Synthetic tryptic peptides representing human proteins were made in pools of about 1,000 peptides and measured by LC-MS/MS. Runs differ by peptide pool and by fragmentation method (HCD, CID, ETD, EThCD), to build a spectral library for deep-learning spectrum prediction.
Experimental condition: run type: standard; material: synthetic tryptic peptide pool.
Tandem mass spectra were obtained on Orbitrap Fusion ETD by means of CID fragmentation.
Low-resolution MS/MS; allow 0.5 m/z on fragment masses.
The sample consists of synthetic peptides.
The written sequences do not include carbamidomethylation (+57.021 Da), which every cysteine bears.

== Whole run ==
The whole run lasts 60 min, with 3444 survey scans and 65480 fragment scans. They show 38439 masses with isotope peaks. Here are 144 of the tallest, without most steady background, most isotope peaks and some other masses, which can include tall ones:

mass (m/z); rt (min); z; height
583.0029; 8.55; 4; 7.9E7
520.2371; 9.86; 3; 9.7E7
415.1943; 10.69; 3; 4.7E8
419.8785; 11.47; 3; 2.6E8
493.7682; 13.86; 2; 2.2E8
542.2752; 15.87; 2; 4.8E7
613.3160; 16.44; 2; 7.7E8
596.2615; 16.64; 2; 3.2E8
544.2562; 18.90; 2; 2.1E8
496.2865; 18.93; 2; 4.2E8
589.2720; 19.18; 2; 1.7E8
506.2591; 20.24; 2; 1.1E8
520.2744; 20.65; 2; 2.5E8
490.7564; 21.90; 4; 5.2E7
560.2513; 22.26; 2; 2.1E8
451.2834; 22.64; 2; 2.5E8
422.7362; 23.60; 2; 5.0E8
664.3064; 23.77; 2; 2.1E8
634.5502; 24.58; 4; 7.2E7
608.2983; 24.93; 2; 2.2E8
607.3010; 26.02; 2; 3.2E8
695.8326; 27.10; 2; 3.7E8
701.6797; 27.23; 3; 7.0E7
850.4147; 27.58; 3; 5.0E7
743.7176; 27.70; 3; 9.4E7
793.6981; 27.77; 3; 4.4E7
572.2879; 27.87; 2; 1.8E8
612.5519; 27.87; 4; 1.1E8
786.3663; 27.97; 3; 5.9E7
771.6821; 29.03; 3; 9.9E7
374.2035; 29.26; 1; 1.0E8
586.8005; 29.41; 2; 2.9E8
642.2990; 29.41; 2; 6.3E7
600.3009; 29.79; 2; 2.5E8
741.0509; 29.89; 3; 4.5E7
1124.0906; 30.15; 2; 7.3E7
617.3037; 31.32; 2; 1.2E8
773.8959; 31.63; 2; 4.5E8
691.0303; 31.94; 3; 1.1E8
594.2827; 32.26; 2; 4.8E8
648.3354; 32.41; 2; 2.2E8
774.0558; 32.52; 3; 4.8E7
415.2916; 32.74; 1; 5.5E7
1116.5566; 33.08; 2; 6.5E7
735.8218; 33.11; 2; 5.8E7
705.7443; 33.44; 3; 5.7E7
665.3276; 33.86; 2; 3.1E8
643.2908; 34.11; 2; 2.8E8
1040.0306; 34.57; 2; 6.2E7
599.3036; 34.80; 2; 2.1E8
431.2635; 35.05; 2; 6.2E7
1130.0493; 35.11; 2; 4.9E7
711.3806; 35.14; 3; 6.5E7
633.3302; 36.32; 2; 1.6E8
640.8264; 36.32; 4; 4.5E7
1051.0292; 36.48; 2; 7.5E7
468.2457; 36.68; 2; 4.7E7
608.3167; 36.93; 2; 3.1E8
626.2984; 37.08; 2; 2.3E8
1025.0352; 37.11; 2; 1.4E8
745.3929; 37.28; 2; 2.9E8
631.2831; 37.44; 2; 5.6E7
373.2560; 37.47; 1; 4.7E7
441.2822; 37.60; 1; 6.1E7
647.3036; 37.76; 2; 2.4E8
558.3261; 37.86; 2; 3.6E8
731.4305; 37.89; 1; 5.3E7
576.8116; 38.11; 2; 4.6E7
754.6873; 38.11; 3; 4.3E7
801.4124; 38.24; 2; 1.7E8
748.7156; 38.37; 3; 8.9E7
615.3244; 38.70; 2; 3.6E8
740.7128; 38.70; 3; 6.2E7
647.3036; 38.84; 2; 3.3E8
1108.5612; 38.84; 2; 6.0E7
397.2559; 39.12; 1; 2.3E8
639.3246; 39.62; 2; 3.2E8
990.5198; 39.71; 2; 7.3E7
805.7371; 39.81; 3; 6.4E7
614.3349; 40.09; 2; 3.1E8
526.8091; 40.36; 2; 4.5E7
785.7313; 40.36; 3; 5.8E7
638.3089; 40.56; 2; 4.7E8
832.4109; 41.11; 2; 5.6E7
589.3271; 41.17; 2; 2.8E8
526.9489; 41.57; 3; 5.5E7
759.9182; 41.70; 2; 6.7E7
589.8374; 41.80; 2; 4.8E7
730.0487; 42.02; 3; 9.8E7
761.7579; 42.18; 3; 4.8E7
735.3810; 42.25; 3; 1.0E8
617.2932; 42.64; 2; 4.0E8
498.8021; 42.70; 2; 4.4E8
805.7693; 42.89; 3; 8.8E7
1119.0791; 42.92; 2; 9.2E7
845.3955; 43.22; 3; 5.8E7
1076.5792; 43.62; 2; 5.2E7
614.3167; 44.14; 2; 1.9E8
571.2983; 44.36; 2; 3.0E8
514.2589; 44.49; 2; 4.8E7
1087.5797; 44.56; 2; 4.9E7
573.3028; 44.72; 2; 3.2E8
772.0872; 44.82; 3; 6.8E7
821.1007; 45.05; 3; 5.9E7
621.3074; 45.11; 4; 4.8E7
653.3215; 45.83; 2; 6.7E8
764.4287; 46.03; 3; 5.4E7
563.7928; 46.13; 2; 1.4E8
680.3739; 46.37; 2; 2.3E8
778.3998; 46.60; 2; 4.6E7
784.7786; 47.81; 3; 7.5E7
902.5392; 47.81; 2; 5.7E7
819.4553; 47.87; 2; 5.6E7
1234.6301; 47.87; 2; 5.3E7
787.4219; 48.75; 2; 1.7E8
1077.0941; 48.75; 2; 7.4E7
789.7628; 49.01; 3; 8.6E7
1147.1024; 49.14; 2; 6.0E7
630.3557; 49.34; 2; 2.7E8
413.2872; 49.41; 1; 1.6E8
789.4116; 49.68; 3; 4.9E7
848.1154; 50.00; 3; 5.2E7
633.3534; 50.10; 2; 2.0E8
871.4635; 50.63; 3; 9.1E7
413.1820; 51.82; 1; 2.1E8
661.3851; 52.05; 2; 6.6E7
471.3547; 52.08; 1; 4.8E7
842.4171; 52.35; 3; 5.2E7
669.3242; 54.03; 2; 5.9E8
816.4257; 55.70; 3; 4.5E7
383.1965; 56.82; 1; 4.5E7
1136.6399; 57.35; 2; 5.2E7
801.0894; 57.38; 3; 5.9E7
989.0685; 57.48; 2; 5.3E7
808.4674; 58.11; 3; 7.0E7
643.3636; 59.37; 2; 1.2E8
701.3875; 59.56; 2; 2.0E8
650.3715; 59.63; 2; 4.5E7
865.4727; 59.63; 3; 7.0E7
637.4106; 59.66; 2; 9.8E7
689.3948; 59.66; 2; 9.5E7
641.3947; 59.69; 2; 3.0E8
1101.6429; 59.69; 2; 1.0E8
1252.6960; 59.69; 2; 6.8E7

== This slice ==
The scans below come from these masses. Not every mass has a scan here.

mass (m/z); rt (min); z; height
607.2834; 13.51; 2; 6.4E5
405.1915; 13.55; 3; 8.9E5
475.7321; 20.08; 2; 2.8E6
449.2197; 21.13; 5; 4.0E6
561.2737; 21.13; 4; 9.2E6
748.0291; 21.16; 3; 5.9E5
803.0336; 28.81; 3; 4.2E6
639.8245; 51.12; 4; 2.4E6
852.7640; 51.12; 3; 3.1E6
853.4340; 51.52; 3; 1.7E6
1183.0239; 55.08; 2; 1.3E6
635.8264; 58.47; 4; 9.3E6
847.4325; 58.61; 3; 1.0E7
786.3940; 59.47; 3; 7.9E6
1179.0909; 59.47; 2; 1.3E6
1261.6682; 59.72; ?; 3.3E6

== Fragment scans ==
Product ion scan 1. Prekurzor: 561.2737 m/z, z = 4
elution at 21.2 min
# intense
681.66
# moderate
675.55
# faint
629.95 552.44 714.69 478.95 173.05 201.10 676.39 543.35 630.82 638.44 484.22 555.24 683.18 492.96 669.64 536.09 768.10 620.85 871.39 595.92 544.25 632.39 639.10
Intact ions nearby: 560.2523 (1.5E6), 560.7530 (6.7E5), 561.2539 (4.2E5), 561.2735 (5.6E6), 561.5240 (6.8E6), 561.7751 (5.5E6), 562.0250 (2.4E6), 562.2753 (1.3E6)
Peak annotations: 681.66 -> y17+++ | 675.55 -> y17-H2O+++ | 629.95 -> y11++ | 714.69 -> y18+++ | 173.05 -> a2 | 201.10 -> b2
Potential peptides:
- TVEQLHYIPGHHTCYTASK (prob. 90%)

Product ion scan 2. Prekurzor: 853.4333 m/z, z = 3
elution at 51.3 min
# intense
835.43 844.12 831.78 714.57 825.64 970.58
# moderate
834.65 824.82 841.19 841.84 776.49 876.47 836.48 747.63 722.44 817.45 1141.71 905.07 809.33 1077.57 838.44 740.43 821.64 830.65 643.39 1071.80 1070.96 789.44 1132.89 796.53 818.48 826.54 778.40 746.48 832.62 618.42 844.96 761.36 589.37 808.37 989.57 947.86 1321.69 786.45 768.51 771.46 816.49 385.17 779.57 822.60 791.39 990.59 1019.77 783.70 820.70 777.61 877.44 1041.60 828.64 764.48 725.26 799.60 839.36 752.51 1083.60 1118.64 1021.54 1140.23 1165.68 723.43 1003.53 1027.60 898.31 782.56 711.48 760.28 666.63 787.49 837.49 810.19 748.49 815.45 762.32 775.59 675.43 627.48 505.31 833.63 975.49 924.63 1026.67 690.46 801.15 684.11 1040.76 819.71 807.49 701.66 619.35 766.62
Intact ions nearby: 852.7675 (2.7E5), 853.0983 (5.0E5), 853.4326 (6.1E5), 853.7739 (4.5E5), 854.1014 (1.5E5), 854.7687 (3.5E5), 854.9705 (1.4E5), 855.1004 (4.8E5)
Peak annotations: 841.19 -> b14++ | 841.84 -> y15++ | 876.47 -> y8 | 618.42 -> y6 | 989.57 -> y9 | 947.86 -> y17++ | 877.44 -> y8 isotope | 1118.64 -> y10 | 898.31 -> y16++ | 627.48 -> b10++ | 505.31 -> y5 | 1026.67 -> b17++ | 1040.76 -> y18++
Potential peptides:
- EAM(+15.99)EWVIHKLNAEIEELTASAR isolated at M+2 (prob. 95%)

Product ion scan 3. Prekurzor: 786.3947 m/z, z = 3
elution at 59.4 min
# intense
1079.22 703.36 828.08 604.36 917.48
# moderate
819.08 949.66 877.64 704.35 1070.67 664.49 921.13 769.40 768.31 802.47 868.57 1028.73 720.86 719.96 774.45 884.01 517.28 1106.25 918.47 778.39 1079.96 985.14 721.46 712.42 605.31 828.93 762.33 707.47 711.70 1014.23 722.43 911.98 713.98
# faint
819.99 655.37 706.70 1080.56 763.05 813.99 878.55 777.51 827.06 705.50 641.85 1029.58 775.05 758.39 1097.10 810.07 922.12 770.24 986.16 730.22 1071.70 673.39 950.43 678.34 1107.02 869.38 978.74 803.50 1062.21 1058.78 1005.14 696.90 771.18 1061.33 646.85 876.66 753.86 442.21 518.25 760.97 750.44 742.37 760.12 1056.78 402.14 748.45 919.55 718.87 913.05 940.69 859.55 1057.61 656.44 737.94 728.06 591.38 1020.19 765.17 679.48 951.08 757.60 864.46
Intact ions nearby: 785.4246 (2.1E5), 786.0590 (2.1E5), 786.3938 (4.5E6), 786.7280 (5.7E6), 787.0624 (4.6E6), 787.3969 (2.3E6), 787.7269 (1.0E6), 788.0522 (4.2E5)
Peak annotations: 1079.22 -> y20++ | 703.36 -> y7 | 828.08 -> b15++ | 604.36 -> y6 | 917.48 -> y9 | 819.08 -> b15-H2O++ | 949.66 -> y17++ | 877.64 -> b16++ | 704.35 -> y7 isotope | 1070.67 -> b20++ | 664.49 -> b12++ | 921.13 -> b17++ | 769.40 -> b14-H2O++ | 802.47 -> y8 | 868.57 -> b16-H2O++ | 1028.73 -> y19++ | 720.86 -> b13++ | 884.01 -> y16++ | 517.28 -> y5 | 1106.25 -> b21++ | 918.47 -> y9 isotope | 778.39 -> b14++ | 985.14 -> y18++ | 605.31 -> y6 isotope | 762.33 -> y14++ | 1014.23 -> b19++ | 911.98 -> b17-H2O++ | 655.37 -> b12-H2O++ | 827.06 -> y15++ | 641.85 -> y12++ | 803.50 -> y8 isotope | 442.21 -> b5-H2O | 518.25 -> y5 isotope
Potential peptides:
- SITSAMNELQHDLDVVSDALAK (prob. 99%)

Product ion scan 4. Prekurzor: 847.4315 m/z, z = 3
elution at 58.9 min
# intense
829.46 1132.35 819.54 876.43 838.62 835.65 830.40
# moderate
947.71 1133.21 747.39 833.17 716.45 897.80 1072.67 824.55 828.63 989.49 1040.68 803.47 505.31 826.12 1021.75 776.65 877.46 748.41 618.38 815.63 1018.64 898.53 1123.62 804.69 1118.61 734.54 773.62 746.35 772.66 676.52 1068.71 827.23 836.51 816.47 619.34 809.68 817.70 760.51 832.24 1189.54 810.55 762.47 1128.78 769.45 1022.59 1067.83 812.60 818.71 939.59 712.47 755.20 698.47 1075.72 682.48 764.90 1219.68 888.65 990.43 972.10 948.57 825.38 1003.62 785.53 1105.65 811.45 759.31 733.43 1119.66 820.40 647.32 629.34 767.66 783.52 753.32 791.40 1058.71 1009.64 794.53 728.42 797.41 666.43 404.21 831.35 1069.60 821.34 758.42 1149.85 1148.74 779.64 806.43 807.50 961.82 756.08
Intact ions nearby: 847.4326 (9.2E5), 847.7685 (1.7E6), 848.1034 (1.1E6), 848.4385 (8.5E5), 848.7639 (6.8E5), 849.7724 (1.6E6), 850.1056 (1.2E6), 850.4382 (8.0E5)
Peak annotations: 876.43 -> y8 | 947.71 -> y17++ | 747.39 -> y7 | 833.17 -> b14++ | 897.80 -> b15++ or y16++ | 989.49 -> y9 | 1040.68 -> y18++ | 505.31 -> y5 | 776.65 -> b13++ | 877.46 -> y8 isotope | 618.38 -> y6 | 1018.64 -> b17++ | 1118.61 -> y10 | 746.35 -> b6 | 676.52 -> b11++ | 1189.54 -> y11 | 990.43 -> y9 isotope | 1119.66 -> y10 isotope | 647.32 -> b5 | 404.21 -> y4
Potential peptides:
- EAMEWVIHKLNAEIEELTASAR (prob. 99%)

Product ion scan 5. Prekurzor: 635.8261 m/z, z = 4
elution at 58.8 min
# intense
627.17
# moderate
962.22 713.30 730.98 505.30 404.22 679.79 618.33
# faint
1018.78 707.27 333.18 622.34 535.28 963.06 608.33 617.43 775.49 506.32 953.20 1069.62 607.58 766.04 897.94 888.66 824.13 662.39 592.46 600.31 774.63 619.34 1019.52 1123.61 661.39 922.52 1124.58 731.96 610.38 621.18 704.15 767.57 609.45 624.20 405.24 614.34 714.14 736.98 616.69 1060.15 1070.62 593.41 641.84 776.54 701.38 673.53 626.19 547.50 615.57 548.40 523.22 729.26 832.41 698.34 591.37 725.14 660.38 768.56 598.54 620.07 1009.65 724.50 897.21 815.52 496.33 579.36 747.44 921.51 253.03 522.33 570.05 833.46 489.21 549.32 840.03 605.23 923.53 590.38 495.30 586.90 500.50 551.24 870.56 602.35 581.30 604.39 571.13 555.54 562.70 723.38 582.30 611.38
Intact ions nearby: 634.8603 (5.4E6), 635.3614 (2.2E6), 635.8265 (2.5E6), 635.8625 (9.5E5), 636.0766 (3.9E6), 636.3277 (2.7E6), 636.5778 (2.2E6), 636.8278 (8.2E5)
The same neutral mass as scan 4, in a different charge state and at about the same time. The peaks in common include scan 4's b17++, y4, y5, y6 and y7.
Peak annotations: 962.22 -> b16++ | 713.30 -> b18+++ | 505.30 -> y5 | 404.22 -> y4 | 679.79 -> b17+++ | 618.33 -> y6 | 1018.78 -> b17++ | 707.27 -> b18-H2O+++ | 333.18 -> y3 | 506.32 -> y5 isotope | 619.34 -> y6 isotope | 405.24 -> y4 isotope | 747.44 -> y7
Potential peptides:
- EAMEWVIHKLNAEIEELTASAR (prob. 99%)

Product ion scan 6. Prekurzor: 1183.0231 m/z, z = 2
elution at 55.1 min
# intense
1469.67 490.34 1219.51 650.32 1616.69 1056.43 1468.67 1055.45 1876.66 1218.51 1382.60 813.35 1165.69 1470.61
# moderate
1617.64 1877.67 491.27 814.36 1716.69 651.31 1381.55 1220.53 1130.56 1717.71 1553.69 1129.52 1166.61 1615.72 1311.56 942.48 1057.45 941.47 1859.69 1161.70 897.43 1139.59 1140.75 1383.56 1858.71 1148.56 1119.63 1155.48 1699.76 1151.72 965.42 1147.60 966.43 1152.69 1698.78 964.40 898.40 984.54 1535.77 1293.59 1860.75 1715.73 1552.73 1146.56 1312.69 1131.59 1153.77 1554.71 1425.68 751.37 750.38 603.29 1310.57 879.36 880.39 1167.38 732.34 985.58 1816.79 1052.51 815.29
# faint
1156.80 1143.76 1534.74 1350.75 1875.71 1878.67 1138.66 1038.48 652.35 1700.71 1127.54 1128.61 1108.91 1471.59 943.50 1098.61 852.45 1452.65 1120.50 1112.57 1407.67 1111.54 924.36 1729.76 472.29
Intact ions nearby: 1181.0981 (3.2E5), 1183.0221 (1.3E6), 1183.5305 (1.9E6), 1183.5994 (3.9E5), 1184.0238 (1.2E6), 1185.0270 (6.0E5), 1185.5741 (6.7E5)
Peak annotations: 490.34 -> y4 | 650.32 -> y5 | 1468.67 -> y11 | 1055.45 -> y8 | 1218.51 -> y9 | 813.35 -> y6 | 651.31 -> y5 isotope | 1381.55 -> y10 | 1129.52 -> b10-H2O | 1615.72 -> y12 | 941.47 -> y7 | 1859.69 -> b15-NH3 isotope | 897.43 -> b8 | 1858.71 -> b15-NH3 | 1699.76 -> b14-NH3 isotope | 1147.60 -> b10 or y18++ | 1698.78 -> b14-NH3 | 984.54 -> b9 | 1715.73 -> b14 | 1552.73 -> b13 | 750.38 -> b7 | 1310.57 -> b11 | 879.36 -> b8-H2O | 732.34 -> b7-H2O | 985.58 -> b9 isotope | 1534.74 -> b13-H2O | 1875.71 -> b15 | 1038.48 -> y8-NH3 | 1407.67 -> b12-NH3 | 924.36 -> y7-NH3 | 472.29 -> y4-H2O
Potential peptides:
- AAMFESLFSYYNQYCPAFR (prob. 99%)

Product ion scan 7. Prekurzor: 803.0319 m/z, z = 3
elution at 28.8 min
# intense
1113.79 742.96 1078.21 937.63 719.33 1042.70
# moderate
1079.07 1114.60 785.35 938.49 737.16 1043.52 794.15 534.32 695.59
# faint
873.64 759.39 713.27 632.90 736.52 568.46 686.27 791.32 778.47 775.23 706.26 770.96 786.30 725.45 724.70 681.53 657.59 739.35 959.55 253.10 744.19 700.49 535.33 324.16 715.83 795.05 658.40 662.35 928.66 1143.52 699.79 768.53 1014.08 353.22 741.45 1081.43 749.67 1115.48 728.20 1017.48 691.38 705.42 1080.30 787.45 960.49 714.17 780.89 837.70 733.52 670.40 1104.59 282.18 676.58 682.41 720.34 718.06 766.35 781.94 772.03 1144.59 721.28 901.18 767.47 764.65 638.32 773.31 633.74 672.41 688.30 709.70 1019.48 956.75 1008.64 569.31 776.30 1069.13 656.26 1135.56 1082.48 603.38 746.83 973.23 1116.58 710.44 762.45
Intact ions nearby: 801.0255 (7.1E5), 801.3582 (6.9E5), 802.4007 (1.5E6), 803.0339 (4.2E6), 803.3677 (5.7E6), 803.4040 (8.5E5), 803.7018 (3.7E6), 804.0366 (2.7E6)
Peak annotations: 1113.79 -> b20++ | 742.96 -> b20+++ | 1078.21 -> b19++ | 937.63 -> b16++ | 719.33 -> b19+++ | 1042.70 -> b18++ | 794.15 -> b6 | 534.32 -> y5 | 695.59 -> b18+++ | 873.64 -> b15++ | 959.55 -> y9 | 253.10 -> y2 | 535.33 -> y5 isotope | 324.16 -> y3 | 795.05 -> b6 isotope | 662.35 -> y6 | 1143.52 -> y11 | 960.49 -> y9 isotope | 733.52 -> y7 | 1144.59 -> y11 isotope
Potential peptides:
- YSRHYSPEDEPSPEAQPIAAY (prob. 99%)

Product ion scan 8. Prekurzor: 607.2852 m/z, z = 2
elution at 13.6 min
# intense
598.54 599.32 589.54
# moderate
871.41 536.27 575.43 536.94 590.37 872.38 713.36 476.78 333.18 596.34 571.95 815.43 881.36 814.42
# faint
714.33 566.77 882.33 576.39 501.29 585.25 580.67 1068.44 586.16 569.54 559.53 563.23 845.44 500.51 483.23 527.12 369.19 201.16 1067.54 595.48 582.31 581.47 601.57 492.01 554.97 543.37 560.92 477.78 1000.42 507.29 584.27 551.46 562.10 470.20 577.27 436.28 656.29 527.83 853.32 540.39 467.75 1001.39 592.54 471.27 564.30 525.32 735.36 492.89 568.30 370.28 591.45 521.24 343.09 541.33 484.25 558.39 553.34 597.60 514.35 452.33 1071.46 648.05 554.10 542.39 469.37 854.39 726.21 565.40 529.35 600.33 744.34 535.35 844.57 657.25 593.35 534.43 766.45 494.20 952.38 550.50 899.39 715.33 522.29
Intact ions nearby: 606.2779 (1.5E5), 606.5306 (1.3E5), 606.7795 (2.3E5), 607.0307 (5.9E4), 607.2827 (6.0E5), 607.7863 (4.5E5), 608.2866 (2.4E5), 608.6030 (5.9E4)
Peak annotations: 598.54 -> prec-H2O++ | 871.41 -> y8 | 536.27 -> y10++ | 872.38 -> y8 isotope | 713.36 -> y6 | 333.18 -> y2 | 571.95 -> y11++ | 881.36 -> b10 | 814.42 -> y7 | 501.29 -> b6 | 483.23 -> b6-H2O | 1067.54 -> b11 | 582.31 -> y4-NH3 | 1000.42 -> y9 | 470.20 -> y3 | 656.29 -> y5 | 343.09 -> b4 | 1071.46 -> y10 | 744.34 -> b9
Potential peptides:
- AAAEGTGGEHWK (prob. 99%)

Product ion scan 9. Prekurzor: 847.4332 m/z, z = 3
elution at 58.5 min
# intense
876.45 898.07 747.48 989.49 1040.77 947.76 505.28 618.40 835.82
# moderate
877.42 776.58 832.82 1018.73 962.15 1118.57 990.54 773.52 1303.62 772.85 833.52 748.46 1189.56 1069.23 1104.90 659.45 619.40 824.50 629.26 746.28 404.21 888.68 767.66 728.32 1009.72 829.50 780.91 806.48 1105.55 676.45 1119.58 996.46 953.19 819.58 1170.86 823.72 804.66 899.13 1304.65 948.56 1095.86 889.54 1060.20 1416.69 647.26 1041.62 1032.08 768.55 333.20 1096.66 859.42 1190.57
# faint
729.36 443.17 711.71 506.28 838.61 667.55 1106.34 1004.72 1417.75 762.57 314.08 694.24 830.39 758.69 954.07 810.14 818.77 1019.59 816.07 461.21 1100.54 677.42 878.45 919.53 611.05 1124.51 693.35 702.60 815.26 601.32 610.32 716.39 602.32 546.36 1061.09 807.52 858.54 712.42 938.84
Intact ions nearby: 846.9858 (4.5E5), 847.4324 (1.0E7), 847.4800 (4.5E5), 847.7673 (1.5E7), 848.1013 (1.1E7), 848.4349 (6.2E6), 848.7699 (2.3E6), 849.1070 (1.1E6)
Same neutral mass as scan 5, in a different charge state and at about the same time. Shared peaks include scan 5's b16++, b17++, y3, y4, y5, y6 and y7.
Peak annotations: 876.45 -> y8 | 898.07 -> y16++ | 747.48 -> y7 | 989.49 -> y9 | 1040.77 -> y18++ | 947.76 -> y17++ | 505.28 -> y5 | 618.40 -> y6 | 877.42 -> y8 isotope | 776.58 -> b13++ | 832.82 -> b14++ | 1018.73 -> b17++ | 962.15 -> b16++ | 1118.57 -> y10 | 990.54 -> y9 isotope | 1303.62 -> y12 | 772.85 -> y14++ | 748.46 -> y7 isotope | 1189.56 -> y11 | 1069.23 -> b18++ | 629.26 -> b5-H2O | 746.28 -> b6 | 404.21 -> y4 | 728.32 -> b6-H2O | 1105.55 -> y19++ | 676.45 -> b11++ | 1119.58 -> y10 isotope | 996.46 -> b8 | 1170.86 -> y20++ | 1304.65 -> y12 isotope | 1060.20 -> b18-H2O++ | 1416.69 -> y13 | 647.26 -> b5 | 333.20 -> y3 | 859.42 -> b7 | 1190.57 -> y11 isotope | 443.17 -> b4-H2O | 506.28 -> y5 isotope | 1417.75 -> y13 isotope | 314.08 -> b3-H2O | 461.21 -> b4 | 1100.54 -> y10-H2O | 1124.51 -> b9 | 601.32 -> y6-NH3 | 858.54 -> y8-H2O
Potential peptides:
- EAMEWVIHKLNAEIEELTASAR (prob. 99%)

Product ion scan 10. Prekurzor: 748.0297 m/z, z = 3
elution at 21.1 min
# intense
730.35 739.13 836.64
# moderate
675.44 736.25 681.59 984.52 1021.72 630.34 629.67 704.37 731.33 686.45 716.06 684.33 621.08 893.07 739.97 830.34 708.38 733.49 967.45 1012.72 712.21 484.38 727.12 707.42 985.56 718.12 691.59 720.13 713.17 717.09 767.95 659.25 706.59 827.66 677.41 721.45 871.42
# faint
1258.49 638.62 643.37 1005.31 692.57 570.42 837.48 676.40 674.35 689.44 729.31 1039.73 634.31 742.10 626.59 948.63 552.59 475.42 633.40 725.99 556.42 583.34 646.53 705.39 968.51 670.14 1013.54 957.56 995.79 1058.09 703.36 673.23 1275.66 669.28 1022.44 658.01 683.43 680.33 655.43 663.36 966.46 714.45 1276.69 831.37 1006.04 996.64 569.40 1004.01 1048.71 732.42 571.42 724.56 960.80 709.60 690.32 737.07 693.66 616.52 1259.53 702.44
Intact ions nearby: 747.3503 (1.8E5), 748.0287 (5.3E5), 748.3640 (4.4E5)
Peak annotations: 836.64 -> y14++ | 675.44 -> y17-H2O+++ | 681.59 -> y17+++ | 984.52 -> b8 | 1021.72 -> y17++ | 686.45 -> y12++ | 893.07 -> y15++ | 830.34 -> y7 | 708.38 -> b6 | 967.45 -> y8 | 985.56 -> b8 isotope | 767.95 -> y13++ | 871.42 -> b7 | 1258.49 -> y11 | 638.62 -> b11++ or y16+++ | 1005.31 -> b17++ | 729.31 -> y6 | 968.51 -> y8 isotope | 1275.66 -> b11 | 1276.69 -> b11 isotope | 831.37 -> y7 isotope | 569.40 -> y5 | 1259.53 -> y11 isotope
Potential peptides:
- TVEQLHYIPGHHTCYTASK (prob. 99%)

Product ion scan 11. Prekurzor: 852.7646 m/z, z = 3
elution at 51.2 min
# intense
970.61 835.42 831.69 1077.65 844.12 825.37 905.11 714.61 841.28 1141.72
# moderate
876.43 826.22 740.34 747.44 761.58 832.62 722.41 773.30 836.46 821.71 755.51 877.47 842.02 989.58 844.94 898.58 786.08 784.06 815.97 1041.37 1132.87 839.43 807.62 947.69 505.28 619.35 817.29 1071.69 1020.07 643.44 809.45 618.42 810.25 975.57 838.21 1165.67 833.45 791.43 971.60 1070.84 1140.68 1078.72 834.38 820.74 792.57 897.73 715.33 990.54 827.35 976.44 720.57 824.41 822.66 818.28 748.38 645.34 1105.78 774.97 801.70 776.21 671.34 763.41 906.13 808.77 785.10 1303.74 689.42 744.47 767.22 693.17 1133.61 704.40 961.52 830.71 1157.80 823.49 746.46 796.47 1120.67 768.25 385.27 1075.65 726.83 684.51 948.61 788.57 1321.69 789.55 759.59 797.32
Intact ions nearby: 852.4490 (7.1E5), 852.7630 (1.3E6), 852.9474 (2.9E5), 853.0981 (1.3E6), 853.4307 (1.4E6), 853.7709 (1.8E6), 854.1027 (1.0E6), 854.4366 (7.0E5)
Compared with scan 9, the neutral mass is about 15.99 Da heavier. Shared peaks include that scan's y5, y6, y7, y8, y9, y12, y14++ and y17++. Shifted by that mass, divided by the ion's charge: scan 9's b9 to 1140.68, b11++ to 684.51.
Peak annotations: 841.28 -> b14++ or y15++ | 876.43 -> y8 | 747.44 -> y7 | 773.30 -> y14++ | 877.47 -> y8 isotope | 989.58 -> y9 | 947.69 -> y17++ | 505.28 -> y5 | 618.42 -> y6 | 1140.68 -> b9 | 990.54 -> y9 isotope | 748.38 -> y7 isotope | 1303.74 -> y12 | 684.51 -> b11++
Potential peptides:
- EAM(+15.99)EWVIHKLNAEIEELTASAR (prob. 98%)

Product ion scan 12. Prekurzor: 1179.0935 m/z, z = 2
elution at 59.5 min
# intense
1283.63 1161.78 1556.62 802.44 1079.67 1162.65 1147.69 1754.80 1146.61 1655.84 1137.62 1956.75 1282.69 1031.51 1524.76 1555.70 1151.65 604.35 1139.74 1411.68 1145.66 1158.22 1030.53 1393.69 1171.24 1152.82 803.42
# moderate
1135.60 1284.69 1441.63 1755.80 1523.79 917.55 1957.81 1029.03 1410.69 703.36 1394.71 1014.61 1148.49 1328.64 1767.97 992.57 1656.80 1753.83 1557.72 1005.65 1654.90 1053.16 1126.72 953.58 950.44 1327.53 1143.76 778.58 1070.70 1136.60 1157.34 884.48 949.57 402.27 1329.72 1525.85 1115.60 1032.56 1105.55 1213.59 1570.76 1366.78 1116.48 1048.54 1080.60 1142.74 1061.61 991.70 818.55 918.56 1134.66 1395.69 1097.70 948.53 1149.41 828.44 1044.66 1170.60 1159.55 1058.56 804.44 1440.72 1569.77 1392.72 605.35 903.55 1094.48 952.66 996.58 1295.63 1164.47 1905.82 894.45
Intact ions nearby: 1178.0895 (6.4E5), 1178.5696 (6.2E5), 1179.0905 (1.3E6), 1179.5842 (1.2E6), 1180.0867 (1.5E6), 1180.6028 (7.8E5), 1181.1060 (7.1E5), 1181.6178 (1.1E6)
Same neutral mass as scan 3, in a different charge state and at about the same time. The peaks in common include scan 3's b14++, y6, y7, y8, y9 and y17++.
Peak annotations: 802.44 -> y8 | 1282.69 -> y12 | 1555.70 -> b14 | 604.35 -> y6 | 1145.66 -> y11 | 1030.53 -> y10 | 803.42 -> y8 isotope | 1135.60 -> y21++ | 1523.79 -> y14 | 917.55 -> y9 | 1410.69 -> y13 | 703.36 -> y7 | 1753.83 -> b16 | 1654.90 -> b15 | 1126.72 -> y21-H2O++ | 1327.53 -> b12 | 778.58 -> b14++ | 949.57 -> y17++ | 402.27 -> y4 | 918.56 -> y9 isotope | 1058.56 -> b10-NH3 | 1440.72 -> b13 | 1392.72 -> y13-H2O | 605.35 -> y6 isotope
Potential peptides:
- SITSAMNELQHDLDVVSDALAK (prob. 99%)

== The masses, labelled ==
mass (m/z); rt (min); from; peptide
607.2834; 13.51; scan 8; AAAEGTGGEHWK
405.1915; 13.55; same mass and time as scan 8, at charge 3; AAAEGTGGEHWK
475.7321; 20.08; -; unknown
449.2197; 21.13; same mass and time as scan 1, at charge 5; TVEQLHYIPGHHTCYTASK
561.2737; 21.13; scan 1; TVEQLHYIPGHHTCYTASK
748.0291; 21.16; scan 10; TVEQLHYIPGHHTCYTASK
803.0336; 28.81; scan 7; YSRHYSPEDEPSPEAQPIAAY
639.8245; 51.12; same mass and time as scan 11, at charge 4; EAM(+15.99)EWVIHKLNAEIEELTASAR
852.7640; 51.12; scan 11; EAM(+15.99)EWVIHKLNAEIEELTASAR
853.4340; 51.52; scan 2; EAM(+15.99)EWVIHKLNAEIEELTASAR isolated at M+2
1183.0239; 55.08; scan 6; AAMFESLFSYYNQYCPAFR
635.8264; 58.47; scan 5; EAMEWVIHKLNAEIEELTASAR
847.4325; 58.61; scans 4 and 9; EAMEWVIHKLNAEIEELTASAR
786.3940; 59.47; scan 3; SITSAMNELQHDLDVVSDALAK
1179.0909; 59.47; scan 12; SITSAMNELQHDLDVVSDALAK
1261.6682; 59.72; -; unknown